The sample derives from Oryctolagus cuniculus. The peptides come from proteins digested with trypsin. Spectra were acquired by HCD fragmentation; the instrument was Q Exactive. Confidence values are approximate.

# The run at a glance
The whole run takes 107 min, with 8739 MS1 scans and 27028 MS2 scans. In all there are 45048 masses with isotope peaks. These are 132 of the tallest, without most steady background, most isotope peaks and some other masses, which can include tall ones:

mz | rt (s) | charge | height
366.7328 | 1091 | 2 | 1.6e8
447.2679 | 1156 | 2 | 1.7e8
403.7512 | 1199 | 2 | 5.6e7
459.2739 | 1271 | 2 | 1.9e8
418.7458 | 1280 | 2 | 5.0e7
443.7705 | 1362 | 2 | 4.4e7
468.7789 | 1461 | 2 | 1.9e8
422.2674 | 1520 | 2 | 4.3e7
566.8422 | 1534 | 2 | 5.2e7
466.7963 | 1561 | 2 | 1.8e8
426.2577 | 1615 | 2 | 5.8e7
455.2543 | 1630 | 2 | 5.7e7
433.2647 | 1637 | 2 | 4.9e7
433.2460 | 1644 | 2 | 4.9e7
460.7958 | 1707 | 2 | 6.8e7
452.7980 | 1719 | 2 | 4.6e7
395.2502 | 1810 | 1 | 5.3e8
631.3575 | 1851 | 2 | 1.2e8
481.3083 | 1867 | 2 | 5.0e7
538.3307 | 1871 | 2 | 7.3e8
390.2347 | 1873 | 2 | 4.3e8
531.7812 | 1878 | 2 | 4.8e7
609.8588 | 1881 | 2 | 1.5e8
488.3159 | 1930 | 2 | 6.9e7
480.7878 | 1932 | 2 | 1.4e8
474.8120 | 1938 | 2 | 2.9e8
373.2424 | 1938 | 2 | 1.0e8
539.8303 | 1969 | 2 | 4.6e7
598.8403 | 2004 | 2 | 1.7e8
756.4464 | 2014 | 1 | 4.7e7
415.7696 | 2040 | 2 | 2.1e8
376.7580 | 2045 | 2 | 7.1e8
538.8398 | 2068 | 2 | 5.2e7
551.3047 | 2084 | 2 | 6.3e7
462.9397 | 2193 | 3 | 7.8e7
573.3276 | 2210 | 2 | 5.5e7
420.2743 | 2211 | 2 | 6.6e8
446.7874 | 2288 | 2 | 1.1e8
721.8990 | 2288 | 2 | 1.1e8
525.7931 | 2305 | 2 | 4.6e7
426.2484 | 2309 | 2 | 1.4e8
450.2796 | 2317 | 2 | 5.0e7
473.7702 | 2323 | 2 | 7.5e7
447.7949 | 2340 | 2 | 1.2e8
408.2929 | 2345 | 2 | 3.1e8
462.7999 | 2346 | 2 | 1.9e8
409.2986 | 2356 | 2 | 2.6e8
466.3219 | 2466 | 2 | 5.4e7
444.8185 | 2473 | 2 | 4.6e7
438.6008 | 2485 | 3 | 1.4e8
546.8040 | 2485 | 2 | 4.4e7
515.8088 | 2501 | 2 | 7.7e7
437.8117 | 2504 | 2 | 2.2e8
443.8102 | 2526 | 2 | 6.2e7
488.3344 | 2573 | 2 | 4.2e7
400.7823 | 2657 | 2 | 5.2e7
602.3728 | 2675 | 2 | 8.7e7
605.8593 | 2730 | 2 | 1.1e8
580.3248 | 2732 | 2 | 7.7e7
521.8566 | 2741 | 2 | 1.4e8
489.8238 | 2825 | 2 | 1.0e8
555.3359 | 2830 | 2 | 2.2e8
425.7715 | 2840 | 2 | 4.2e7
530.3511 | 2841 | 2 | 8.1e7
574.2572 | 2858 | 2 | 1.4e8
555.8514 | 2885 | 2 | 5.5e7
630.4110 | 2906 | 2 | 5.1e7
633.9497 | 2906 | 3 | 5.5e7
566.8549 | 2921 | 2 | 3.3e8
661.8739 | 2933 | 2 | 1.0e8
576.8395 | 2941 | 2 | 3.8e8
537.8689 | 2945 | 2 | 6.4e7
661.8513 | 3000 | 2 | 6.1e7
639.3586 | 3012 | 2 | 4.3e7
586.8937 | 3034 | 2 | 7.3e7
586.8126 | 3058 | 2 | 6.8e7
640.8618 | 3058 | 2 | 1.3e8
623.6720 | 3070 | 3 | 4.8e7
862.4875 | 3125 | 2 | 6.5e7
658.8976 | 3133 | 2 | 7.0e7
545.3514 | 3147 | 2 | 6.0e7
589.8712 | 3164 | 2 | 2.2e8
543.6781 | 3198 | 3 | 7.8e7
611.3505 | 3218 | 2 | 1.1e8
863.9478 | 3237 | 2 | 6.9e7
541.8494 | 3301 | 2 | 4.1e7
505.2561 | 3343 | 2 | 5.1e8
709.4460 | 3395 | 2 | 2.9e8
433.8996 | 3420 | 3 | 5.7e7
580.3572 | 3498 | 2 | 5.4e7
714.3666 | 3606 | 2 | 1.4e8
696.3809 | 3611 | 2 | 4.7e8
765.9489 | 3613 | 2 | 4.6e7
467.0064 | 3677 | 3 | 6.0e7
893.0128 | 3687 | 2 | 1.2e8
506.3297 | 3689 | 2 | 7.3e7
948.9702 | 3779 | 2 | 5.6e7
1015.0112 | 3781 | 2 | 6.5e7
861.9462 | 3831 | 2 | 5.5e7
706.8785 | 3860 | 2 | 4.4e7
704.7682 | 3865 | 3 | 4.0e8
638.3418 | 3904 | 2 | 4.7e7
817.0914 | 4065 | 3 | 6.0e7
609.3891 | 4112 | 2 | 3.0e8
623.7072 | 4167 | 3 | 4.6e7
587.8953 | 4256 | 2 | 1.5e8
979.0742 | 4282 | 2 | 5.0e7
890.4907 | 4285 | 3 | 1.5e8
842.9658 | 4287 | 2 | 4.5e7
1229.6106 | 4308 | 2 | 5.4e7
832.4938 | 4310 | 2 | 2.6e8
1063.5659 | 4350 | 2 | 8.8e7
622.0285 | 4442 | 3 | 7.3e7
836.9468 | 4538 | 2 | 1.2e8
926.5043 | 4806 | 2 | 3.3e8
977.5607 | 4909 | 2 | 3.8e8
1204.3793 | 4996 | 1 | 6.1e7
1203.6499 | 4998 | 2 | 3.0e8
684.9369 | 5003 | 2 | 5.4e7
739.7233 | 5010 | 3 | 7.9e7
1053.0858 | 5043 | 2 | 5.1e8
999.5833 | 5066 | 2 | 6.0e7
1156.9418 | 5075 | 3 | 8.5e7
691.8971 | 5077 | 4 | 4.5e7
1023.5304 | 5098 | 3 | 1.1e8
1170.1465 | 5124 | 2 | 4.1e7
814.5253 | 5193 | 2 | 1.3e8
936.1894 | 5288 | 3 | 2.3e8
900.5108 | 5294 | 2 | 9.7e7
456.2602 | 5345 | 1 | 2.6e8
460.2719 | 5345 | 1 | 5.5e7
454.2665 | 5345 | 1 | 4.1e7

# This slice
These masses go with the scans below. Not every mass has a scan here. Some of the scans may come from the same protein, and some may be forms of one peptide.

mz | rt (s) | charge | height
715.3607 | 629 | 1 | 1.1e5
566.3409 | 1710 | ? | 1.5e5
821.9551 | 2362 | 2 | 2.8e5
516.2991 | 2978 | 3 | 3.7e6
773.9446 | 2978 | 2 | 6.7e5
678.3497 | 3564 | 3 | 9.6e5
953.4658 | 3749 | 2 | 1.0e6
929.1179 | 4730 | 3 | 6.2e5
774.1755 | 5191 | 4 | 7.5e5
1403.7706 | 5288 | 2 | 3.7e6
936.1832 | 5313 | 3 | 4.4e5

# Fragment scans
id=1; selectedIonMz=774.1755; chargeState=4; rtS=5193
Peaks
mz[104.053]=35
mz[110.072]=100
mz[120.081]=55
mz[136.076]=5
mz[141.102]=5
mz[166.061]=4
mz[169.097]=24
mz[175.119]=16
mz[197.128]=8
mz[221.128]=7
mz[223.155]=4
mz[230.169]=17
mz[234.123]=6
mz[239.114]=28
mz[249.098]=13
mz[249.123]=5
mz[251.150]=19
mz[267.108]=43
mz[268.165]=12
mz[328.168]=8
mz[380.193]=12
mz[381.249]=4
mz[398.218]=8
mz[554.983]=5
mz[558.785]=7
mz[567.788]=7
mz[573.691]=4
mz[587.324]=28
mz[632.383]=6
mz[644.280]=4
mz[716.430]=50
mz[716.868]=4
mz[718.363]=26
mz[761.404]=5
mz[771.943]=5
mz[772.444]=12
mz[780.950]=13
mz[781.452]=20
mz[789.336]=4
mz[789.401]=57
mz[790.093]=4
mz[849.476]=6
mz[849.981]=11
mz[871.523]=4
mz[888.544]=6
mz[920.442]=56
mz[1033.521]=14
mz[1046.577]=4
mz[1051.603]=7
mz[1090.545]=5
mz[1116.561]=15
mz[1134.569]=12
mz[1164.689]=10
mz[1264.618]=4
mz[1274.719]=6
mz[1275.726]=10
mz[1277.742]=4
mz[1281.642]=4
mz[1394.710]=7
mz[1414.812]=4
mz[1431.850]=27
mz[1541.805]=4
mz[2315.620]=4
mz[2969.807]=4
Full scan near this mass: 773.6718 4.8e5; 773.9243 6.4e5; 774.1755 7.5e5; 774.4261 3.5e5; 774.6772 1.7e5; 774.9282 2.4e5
Peak identities:
* 175.119 = y1+ +R
* 888.544 = y5+
* 1051.603 = y6+ +Y
* 1164.689 = y7+ +L
* 632.383 = y8++ +V
* 1431.850 = y10+ +PA
* 716.430 = y10++
* 780.950 = y11++ +E
* 849.476 = y12++ +H
* 587.324 = b3+ +[+229.1629]-IED
* 718.363 = b4+ +M
* 789.401 = b5+ +A
* 920.442 = b6+ +M
* 1033.521 = b7+ +L
* 1134.569 = b8+ +T
* 1281.642 = b9+ +F
* 1394.710 = b10+ +L
* 871.523 = y5-NH3+
* 1414.812 = y10-NH3+
* 771.943 = y11-H2O++
* 772.444 = y11-NH3++
* 1116.561 = b8-H2O+
* 761.404 = a5+
* 141.102 = internal PA-CO
* 169.097 = internal PA
* 221.128 = internal TF-CO
* 223.155 = internal LH-CO
* 239.114 = internal HE-CO
* 249.098 = internal HE-H2O
* 249.123 = internal TF
* 251.150 = internal LH
* 267.108 = internal HE
* 268.165 = internal PAV
* 380.193 = internal LHE
* 381.249 = internal PAVL
* 398.218 = internal FLH
* 104.053 = immonium M
* 110.072 = immonium H
* 120.081 = immonium F
* 136.076 = immonium Y
* 230.169 = intact tag
* 781.452 = y11++ 13C
* 849.981 = y12++ 13C
Candidate: [+229.1629]-IEDMAMLTFLHEPAVLYNLK[+229.1629]ER with an M+2 precursor - secure

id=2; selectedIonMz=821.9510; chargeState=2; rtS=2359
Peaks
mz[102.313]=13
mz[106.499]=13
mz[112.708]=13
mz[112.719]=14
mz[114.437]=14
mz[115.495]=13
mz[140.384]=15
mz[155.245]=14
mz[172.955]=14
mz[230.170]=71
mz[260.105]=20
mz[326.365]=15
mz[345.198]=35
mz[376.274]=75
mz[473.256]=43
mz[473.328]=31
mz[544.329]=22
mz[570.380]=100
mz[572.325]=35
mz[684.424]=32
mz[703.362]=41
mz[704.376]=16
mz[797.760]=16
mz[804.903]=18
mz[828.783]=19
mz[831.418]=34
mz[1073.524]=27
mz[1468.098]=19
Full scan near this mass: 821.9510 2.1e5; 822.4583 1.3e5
Peak identities:
* 376.274 = y1+ +K[+229.1629]
* 473.328 = y2+ +P
* 570.380 = y3+ +P
* 684.424 = y4+ +N
* 345.198 = b1+ +[+229.1629]-D
* 473.256 = b2+ +Q
* 572.325 = b3+ +V
* 703.362 = b4+ +M
* 831.418 = b5+ +Q
* 1073.524 = b7+ +QN
* 544.329 = a3+
* 260.105 = internal MQ
* 230.170 = intact tag
Candidate: [+229.1629]-DQVMQQNPPK[+229.1629] - secure

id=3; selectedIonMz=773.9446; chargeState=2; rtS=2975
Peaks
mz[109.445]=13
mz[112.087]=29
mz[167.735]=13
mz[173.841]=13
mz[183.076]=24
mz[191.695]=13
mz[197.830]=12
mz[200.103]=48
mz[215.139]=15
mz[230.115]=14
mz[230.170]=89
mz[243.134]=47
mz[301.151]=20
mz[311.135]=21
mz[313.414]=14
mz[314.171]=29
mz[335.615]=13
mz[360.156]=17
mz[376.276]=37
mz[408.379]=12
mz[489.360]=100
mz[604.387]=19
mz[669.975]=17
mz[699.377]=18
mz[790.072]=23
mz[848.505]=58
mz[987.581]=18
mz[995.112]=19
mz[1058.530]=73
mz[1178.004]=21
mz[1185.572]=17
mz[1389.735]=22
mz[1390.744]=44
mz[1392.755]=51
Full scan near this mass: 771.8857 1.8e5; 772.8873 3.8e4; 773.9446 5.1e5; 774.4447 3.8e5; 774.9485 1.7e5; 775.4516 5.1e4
Peak identities:
* 376.276 = y1+ +K[+229.1629]
* 489.360 = y2+ +L
* 604.387 = y3+ +D
* 848.505 = y5+ +PF
* 243.134 = b2+ +LE
* 314.171 = b3+ +A
* 699.377 = b6+ +QTR
* 1058.530 = b9+ +PFD
* 987.581 = y6-NH3+
* 215.139 = a2+
* 200.103 = internal AQ
* 230.115 = internal QT
* 301.151 = internal AQT
* 360.156 = internal PFD
* 112.087 = immonium R-NH3
* 230.170 = intact tag
Candidate: LEAQTRPFDLK[+229.1629] - secure

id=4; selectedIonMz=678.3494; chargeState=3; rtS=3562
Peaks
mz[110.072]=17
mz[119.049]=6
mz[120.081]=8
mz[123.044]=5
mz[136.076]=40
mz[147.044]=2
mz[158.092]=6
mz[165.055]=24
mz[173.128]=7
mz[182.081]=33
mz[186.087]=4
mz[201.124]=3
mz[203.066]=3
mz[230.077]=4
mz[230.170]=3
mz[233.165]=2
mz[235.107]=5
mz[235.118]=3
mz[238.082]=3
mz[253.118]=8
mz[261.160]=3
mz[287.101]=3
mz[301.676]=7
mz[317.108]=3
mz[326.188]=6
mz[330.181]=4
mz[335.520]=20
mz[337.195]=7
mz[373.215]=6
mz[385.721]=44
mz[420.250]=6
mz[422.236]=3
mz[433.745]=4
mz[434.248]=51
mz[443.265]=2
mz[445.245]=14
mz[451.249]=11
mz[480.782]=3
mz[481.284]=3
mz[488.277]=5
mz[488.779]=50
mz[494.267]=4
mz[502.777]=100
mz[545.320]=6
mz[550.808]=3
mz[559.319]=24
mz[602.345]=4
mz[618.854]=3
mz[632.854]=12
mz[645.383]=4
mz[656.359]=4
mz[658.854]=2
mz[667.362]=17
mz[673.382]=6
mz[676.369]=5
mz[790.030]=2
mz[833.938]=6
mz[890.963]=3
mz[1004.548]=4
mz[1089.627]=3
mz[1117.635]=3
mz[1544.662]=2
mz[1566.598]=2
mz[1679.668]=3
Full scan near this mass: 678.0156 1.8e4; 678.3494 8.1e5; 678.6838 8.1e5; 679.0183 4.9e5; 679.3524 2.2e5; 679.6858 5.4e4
Peak identities:
* 182.081 = y1+ +Y
* 253.118 = y2+ +A
* 602.345 = b3+ +[+229.1629]-RSE
* 301.676 = b3++
* 673.382 = b4+ +A
* 337.195 = b4++
* 385.721 = b5++ +P
* 434.248 = b6++ +P
* 1004.548 = b7+ +H
* 502.777 = b7++
* 1117.635 = b8+ +I
* 559.319 = b8++
* 632.854 = b9++ +F
* 676.369 = b10++ +S
* 833.938 = b13++ +ISD
* 890.963 = b14++ +N
* 235.107 = y2-H2O+
* 656.359 = b4-NH3+
* 494.267 = b7-NH3++
* 550.808 = b8-NH3++
* 667.362 = b10-H2O++
* 645.383 = a4+
* 158.092 = internal NA-CO
* 173.128 = internal SI-CO
* 186.087 = internal NA
* 201.124 = internal SI
* 203.066 = internal SD
* 230.077 = internal DN
* 233.165 = internal IF-CO
* 235.118 = internal PH
* 261.160 = internal IF
* 317.108 = internal SDN
* 110.072 = immonium H
* 120.081 = immonium F
* 136.076 = immonium Y
* 230.170 = intact tag
Candidate: [+229.1629]-RSEAPPHIFSISDNAY - secure

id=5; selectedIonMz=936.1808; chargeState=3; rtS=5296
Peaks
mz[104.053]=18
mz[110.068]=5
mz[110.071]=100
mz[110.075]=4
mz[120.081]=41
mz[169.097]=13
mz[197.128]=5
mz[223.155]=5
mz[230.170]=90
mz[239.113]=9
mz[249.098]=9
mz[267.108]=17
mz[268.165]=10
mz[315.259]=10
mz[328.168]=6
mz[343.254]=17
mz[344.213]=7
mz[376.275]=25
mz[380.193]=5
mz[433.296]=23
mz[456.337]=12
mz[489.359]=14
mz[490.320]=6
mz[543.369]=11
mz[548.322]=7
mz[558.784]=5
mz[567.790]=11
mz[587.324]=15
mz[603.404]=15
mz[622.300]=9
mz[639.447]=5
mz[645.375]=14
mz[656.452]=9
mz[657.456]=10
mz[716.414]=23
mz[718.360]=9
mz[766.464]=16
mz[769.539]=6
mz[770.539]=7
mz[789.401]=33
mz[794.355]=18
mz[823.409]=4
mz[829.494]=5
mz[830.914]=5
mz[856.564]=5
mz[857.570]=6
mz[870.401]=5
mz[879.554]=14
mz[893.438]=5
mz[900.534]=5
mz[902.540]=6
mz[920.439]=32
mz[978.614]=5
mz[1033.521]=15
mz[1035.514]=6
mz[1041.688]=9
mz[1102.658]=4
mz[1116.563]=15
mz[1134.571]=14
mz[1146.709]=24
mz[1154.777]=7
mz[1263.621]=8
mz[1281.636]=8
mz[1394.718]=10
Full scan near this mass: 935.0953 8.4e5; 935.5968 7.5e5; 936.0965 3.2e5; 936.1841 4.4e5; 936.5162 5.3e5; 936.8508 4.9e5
Peak identities:
* 376.275 = y1+ +K[+229.1629]
* 489.359 = y2+ +L
* 603.404 = y3+ +N
* 766.464 = y4+ +Y
* 879.554 = y5+ +L
* 978.614 = y6+ +V
* 1146.709 = y8+ +PA
* 343.254 = b1+ +[+229.1629]-I
* 587.324 = b3+ +ED
* 718.360 = b4+ +M
* 789.401 = b5+ +A
* 920.439 = b6+ +M
* 1033.521 = b7+ +L
* 1134.571 = b8+ +T
* 1281.636 = b9+ +F
* 1394.718 = b10+ +L
* 830.914 = b12++ +HE
* 1116.563 = b8-H2O+
* 1263.621 = b9-H2O+
* 315.259 = a1+
* 169.097 = internal PA
* 239.113 = internal HE-CO
* 249.098 = internal HE-H2O
* 267.108 = internal HE
* 268.165 = internal PAV
* 380.193 = internal LHE
* 104.053 = immonium M
* 110.071 = immonium H
* 120.081 = immonium F
* 230.170 = intact tag
Candidate: [+229.1629]-IEDMAMLTFLHEPAVLYNLK[+229.1629] - secure

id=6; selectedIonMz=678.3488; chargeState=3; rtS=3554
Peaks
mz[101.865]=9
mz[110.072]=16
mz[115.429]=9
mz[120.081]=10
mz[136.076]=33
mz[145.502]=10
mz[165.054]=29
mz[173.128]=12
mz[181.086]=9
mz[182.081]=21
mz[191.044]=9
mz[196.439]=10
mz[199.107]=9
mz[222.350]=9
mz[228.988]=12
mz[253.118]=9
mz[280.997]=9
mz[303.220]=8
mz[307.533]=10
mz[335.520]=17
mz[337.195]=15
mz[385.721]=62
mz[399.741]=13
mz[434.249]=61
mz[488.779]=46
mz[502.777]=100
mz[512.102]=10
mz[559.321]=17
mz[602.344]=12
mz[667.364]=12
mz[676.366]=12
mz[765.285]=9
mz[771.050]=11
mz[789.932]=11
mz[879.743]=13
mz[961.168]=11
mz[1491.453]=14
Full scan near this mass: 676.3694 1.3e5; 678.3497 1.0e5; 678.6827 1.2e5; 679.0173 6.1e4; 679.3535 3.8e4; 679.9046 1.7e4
The same precursor as scan 4 and at about the same time. Shared peaks include that scan's b4++, b5++, b6++, b7++, b8++, b10++, y1+ and y2+.
Peak identities:
* 182.081 = y1+ +Y
* 253.118 = y2+ +A
* 602.344 = b3+ +[+229.1629]-RSE
* 337.195 = b4++ +A
* 385.721 = b5++ +P
* 434.249 = b6++ +P
* 502.777 = b7++ +H
* 559.321 = b8++ +I
* 676.366 = b10++ +FS
* 667.364 = b10-H2O++
* 110.072 = immonium H
* 120.081 = immonium F
* 136.076 = immonium Y
Candidate: [+229.1629]-RSEAPPHIFSISDNAY - secure

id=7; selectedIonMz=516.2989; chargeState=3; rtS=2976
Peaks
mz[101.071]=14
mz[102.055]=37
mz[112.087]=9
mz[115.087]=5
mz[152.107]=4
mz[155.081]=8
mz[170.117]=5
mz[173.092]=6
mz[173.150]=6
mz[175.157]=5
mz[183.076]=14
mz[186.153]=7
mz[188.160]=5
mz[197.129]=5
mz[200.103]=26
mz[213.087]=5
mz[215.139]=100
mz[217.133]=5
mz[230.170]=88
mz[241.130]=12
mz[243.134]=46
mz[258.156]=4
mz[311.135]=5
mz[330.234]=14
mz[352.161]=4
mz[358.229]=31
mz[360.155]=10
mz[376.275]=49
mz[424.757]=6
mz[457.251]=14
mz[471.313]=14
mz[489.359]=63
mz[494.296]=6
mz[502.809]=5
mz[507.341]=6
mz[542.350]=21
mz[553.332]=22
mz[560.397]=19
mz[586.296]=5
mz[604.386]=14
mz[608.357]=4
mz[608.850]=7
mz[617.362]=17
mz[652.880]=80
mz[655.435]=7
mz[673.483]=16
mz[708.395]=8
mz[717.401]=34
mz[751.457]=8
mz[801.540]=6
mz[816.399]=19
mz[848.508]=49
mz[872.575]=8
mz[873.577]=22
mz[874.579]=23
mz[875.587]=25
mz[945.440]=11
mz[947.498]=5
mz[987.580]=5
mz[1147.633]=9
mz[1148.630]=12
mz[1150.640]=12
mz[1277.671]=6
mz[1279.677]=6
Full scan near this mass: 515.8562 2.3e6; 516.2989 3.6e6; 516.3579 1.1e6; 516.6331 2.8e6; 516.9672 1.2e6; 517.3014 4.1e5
Same neutral mass as scan 3, in a different charge state and at about the same time. Recurring here: scan 3's b2+, y1+, y2+, y3+ and y5+.
Peak identities:
* 376.275 = y1+ +K[+229.1629]
* 489.359 = y2+ +L
* 604.386 = y3+ +D
* 751.457 = y4+ +F
* 848.508 = y5+ +P
* 424.757 = y5++
* 502.809 = y6++ +R
* 553.332 = y7++ +T
* 617.362 = y8++ +Q
* 652.880 = y9++ +A
* 717.401 = y10++ +E
* 243.134 = b2+ +LE
* 987.580 = y6-NH3+
* 494.296 = y6-NH3++
* 608.357 = y8-H2O++
* 608.850 = y8-NH3++
* 708.395 = y10-H2O++
* 215.139 = a2+
* 200.103 = internal AQ
* 258.156 = internal TR
* 360.155 = internal PFD
* 457.251 = internal AQTR
* 101.071 = immonium Q
* 102.055 = immonium E
* 112.087 = immonium R-NH3
* 230.170 = intact tag
Candidate: LEAQTRPFDLK[+229.1629] - secure

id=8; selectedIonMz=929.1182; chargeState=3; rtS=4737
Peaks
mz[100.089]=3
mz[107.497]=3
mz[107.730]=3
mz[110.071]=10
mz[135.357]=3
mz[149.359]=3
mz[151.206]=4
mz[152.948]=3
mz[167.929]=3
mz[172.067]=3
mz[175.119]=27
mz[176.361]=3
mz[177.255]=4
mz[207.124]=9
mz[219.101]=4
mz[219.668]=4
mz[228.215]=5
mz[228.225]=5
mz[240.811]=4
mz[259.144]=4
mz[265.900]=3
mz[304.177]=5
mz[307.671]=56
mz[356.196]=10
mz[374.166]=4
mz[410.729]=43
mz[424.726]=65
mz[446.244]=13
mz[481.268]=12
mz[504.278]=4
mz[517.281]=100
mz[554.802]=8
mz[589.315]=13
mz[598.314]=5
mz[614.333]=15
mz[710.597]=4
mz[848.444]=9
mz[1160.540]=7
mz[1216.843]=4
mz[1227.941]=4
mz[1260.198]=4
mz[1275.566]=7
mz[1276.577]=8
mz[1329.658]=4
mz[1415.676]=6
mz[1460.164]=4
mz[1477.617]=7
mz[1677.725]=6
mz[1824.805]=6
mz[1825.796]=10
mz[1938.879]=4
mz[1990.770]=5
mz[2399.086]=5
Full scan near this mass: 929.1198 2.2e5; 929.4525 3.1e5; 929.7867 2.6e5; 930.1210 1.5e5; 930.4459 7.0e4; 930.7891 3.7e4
Peak identities:
* 175.119 = y1+ +R
* 504.278 = y4+ +LTD
* 1160.540 = y9+
* 1275.566 = y10+ +N[+0.9840]
* 1477.617 = y12+ +SD
* 1677.725 = y14+ +SI
* 1824.805 = y15+ +F
* 446.244 = b2+ +[+229.1629]-SE
* 517.281 = b3+ +A
* 614.333 = b4+ +P
* 848.444 = b6+ +PH
* 424.726 = b6++
* 481.268 = b7++ +I
* 554.802 = b8++ +F
* 598.314 = b9++ +S
* 374.166 = y3-NH3+
* 589.315 = b9-H2O++
* 110.071 = immonium H
* 1276.577 = y10+ 13C
* 1825.796 = y15+ 13C
Candidate: [+229.1629]-SEAPPHIFSISDN[+0.9840]AYQYMLTDR - secure

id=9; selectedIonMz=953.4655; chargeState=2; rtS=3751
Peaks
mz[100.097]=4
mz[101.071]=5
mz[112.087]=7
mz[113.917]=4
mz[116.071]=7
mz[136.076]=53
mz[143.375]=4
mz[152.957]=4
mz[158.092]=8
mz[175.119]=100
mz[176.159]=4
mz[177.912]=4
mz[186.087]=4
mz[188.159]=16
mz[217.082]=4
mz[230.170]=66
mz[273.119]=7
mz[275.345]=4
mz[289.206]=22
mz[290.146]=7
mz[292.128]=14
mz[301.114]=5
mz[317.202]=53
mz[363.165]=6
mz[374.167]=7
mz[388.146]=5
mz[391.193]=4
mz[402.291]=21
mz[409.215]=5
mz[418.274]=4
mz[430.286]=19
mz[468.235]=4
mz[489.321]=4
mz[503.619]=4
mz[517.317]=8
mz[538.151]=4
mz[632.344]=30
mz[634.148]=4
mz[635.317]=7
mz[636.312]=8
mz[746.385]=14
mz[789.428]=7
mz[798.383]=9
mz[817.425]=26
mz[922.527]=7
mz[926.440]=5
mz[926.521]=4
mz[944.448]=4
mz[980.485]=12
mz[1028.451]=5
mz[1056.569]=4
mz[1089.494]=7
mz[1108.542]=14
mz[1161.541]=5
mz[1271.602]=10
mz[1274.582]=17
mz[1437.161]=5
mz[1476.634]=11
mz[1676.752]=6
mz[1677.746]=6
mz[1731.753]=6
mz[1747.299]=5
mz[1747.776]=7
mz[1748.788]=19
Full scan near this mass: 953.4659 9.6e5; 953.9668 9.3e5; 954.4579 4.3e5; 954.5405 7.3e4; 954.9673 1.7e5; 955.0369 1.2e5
Peak identities:
* 175.119 = y1+ +R
* 290.146 = y2+ +D
* 391.193 = y3+ +T
* 635.317 = y5+ +ML
* 798.383 = y6+ +Y
* 926.440 = y7+ +Q
* 1089.494 = y8+ +Y
* 1274.582 = y10+ +NA
* 1476.634 = y12+ +SD
* 317.202 = b1+ +[+229.1629]-S
* 430.286 = b2+ +I
* 517.317 = b3+ +S
* 632.344 = b4+ +D
* 746.385 = b5+ +N
* 817.425 = b6+ +A
* 980.485 = b7+ +Y
* 1108.542 = b8+ +Q
* 1271.602 = b9+ +Y
* 158.092 = y1-NH3+
* 273.119 = y2-NH3+
* 374.167 = y3-NH3+
* 289.206 = a1+
* 402.291 = a2+
* 489.321 = a3+
* 789.428 = a6+
* 944.448 = p-H2O++
* 186.087 = internal NA
* 217.082 = internal TD
* 292.128 = internal YQ
* 301.114 = internal DNA
* 363.165 = internal AYQ
* 388.146 = internal SDNA
* 101.071 = immonium Q
* 112.087 = immonium R-NH3
* 136.076 = immonium Y
* 230.170 = intact tag
Candidate: [+229.1629]-SISDNAYQYMLTDR - secure

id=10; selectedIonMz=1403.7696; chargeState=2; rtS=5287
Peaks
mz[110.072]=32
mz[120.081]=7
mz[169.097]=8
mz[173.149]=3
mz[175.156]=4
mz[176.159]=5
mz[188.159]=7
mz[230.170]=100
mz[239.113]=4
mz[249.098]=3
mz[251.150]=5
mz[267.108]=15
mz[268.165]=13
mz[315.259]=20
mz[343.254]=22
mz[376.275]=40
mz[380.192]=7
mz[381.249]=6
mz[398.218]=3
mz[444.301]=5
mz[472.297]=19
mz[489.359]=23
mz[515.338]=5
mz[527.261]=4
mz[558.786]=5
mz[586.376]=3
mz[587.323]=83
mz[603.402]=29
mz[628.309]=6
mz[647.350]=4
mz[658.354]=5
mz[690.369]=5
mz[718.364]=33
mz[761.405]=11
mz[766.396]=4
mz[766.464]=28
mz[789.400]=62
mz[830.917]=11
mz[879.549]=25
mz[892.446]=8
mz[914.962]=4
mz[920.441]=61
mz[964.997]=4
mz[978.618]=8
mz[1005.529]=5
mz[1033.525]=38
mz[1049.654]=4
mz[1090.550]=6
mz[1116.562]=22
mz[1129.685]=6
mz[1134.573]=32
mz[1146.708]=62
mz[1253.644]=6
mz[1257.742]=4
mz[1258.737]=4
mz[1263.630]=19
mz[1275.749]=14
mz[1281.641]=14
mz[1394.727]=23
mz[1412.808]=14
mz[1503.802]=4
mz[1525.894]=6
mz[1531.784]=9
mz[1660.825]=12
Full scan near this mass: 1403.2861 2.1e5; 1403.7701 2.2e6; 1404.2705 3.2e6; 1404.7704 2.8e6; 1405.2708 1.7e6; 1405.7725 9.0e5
Same neutral mass as scan 5, in a different charge state and at about the same time. Shared peaks include scan 5's b12++, y1+, y2+, y3+, y4+, y5+, y6+ and y8+.
Peak identities:
* 376.275 = y1+ +K[+229.1629]
* 489.359 = y2+ +L
* 603.402 = y3+ +N
* 766.464 = y4+ +Y
* 879.549 = y5+ +L
* 978.618 = y6+ +V
* 1049.654 = y7+ +A
* 1146.708 = y8+ +P
* 1275.749 = y9+ +E
* 1412.808 = y10+ +H
* 1525.894 = y11+ +L
* 343.254 = b1+ +[+229.1629]-I
* 472.297 = b2+ +E
* 587.323 = b3+ +D
* 718.364 = b4+ +M
* 789.400 = b5+ +A
* 920.441 = b6+ +M
* 1033.525 = b7+ +L
* 1134.573 = b8+ +T
* 1281.641 = b9+ +F
* 1394.727 = b10+ +L
* 1531.784 = b11+ +H
* 766.396 = b11++
* 1660.825 = b12+ +E
* 830.917 = b12++
* 914.962 = b14++ +PA
* 586.376 = y3-NH3+
* 1129.685 = y8-NH3+
* 1257.742 = y9-H2O+
* 1116.562 = b8-H2O+
* 1263.630 = b9-H2O+
* 315.259 = a1+
* 444.301 = a2+
* 690.369 = a4+
* 761.405 = a5+
* 892.446 = a6+
* 1005.529 = a7+
* 1253.644 = a9+
* 169.097 = internal PA
* 239.113 = internal HE-CO
* 249.098 = internal HE-H2O
* 251.150 = internal LH
* 267.108 = internal HE
* 268.165 = internal PAV
* 380.192 = internal LHE
* 381.249 = internal PAVL
* 398.218 = internal FLH
* 527.261 = internal FLHE
* 658.354 = internal PAVLYN
* 110.072 = immonium H
* 120.081 = immonium F
* 230.170 = intact tag
* 1258.737 = y9-H2O+ 13C
Candidate: [+229.1629]-IEDMAMLTFLHEPAVLYNLK[+229.1629] - secure

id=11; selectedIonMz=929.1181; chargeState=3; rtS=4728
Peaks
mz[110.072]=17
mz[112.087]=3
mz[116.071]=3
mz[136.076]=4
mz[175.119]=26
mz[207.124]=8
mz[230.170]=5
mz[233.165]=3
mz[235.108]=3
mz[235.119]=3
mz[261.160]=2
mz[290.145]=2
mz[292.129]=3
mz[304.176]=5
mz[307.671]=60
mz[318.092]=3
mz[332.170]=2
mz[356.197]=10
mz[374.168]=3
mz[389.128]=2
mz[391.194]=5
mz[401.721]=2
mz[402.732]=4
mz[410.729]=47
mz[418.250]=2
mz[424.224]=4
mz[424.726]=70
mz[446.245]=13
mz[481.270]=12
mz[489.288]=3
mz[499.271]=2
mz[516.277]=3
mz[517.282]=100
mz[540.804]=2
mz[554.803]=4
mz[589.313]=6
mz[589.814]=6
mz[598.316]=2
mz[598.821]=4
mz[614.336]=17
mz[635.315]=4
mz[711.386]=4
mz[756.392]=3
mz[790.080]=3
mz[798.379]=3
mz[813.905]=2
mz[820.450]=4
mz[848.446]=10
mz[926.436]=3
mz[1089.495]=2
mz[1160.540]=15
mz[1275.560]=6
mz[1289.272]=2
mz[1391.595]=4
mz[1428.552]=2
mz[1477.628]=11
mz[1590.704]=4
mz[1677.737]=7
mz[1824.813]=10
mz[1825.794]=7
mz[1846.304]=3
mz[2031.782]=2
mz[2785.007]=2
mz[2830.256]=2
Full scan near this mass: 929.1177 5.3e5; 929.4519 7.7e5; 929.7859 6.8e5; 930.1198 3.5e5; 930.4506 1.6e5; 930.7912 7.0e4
The same precursor as scan 8 and at about the same time. Recurring here: that scan's b8++, b9++, y1+, y9+, y10+, y12+, y14+ and y15+.
Peak identities:
* 175.119 = y1+ +R
* 290.145 = y2+ +D
* 391.194 = y3+ +T
* 635.315 = y5+ +ML
* 798.379 = y6+ +Y
* 926.436 = y7+ +Q
* 1089.495 = y8+ +Y
* 1160.540 = y9+ +A
* 1275.560 = y10+ +N[+0.9840]
* 1477.628 = y12+ +SD
* 1590.704 = y13+ +I
* 1677.737 = y14+ +S
* 1824.813 = y15+ +F
* 446.245 = b2+ +[+229.1629]-SE
* 517.282 = b3+ +A
* 614.336 = b4+ +P
* 711.386 = b5+ +P
* 848.446 = b6+ +H
* 424.726 = b6++
* 481.270 = b7++ +I
* 554.803 = b8++ +F
* 598.316 = b9++ +S
* 374.168 = y3-NH3+
* 499.271 = b3-H2O+
* 589.313 = b9-H2O++
* 418.250 = a2+
* 489.288 = a3+
* 820.450 = a6+
* 207.124 = internal PH-CO
* 233.165 = internal IF-CO
* 235.108 = internal FS
* 235.119 = internal PH
* 261.160 = internal IF
* 292.129 = internal YQ
* 318.092 = internal SDN[+0.9840]
* 332.170 = internal PPH
* 389.128 = internal SDN[+0.9840]A
* 110.072 = immonium H
* 112.087 = immonium R-NH3
* 136.076 = immonium Y
* 230.170 = intact tag
* 589.814 = b9-H2O++ 13C
Candidate: [+229.1629]-SEAPPHIFSISDN[+0.9840]AYQYMLTDR - secure

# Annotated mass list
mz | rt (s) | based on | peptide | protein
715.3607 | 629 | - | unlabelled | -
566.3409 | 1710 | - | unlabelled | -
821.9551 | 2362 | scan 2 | [+229.1629]-DQVMQQNPPK[+229.1629] | MYH7
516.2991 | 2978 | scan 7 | LEAQTRPFDLK[+229.1629] | MYH7
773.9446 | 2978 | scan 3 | LEAQTRPFDLK[+229.1629] | MYH7
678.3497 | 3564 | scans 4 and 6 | [+229.1629]-RSEAPPHIFSISDNAY | MYH7
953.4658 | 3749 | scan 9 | [+229.1629]-SISDNAYQYMLTDR | MYH7
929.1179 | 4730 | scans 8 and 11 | [+229.1629]-SEAPPHIFSISDN[+0.9840]AYQYMLTDR | MYH7
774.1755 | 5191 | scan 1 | [+229.1629]-IEDMAMLTFLHEPAVLYNLK[+229.1629]ER with an M+2 precursor | MYH7
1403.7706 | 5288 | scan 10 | [+229.1629]-IEDMAMLTFLHEPAVLYNLK[+229.1629] | MYH7
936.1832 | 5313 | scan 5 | [+229.1629]-IEDMAMLTFLHEPAVLYNLK[+229.1629] | MYH7

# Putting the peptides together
- Scans 1, 2, 3, 4, 5, 6, 7, 8, 9, 10 and 11: 7 peptides of Myosin-7 (MYH7, G1TW48). These scans cover residues 24-34, 74-83, 87-108 and 147-169 of its 1935 residues.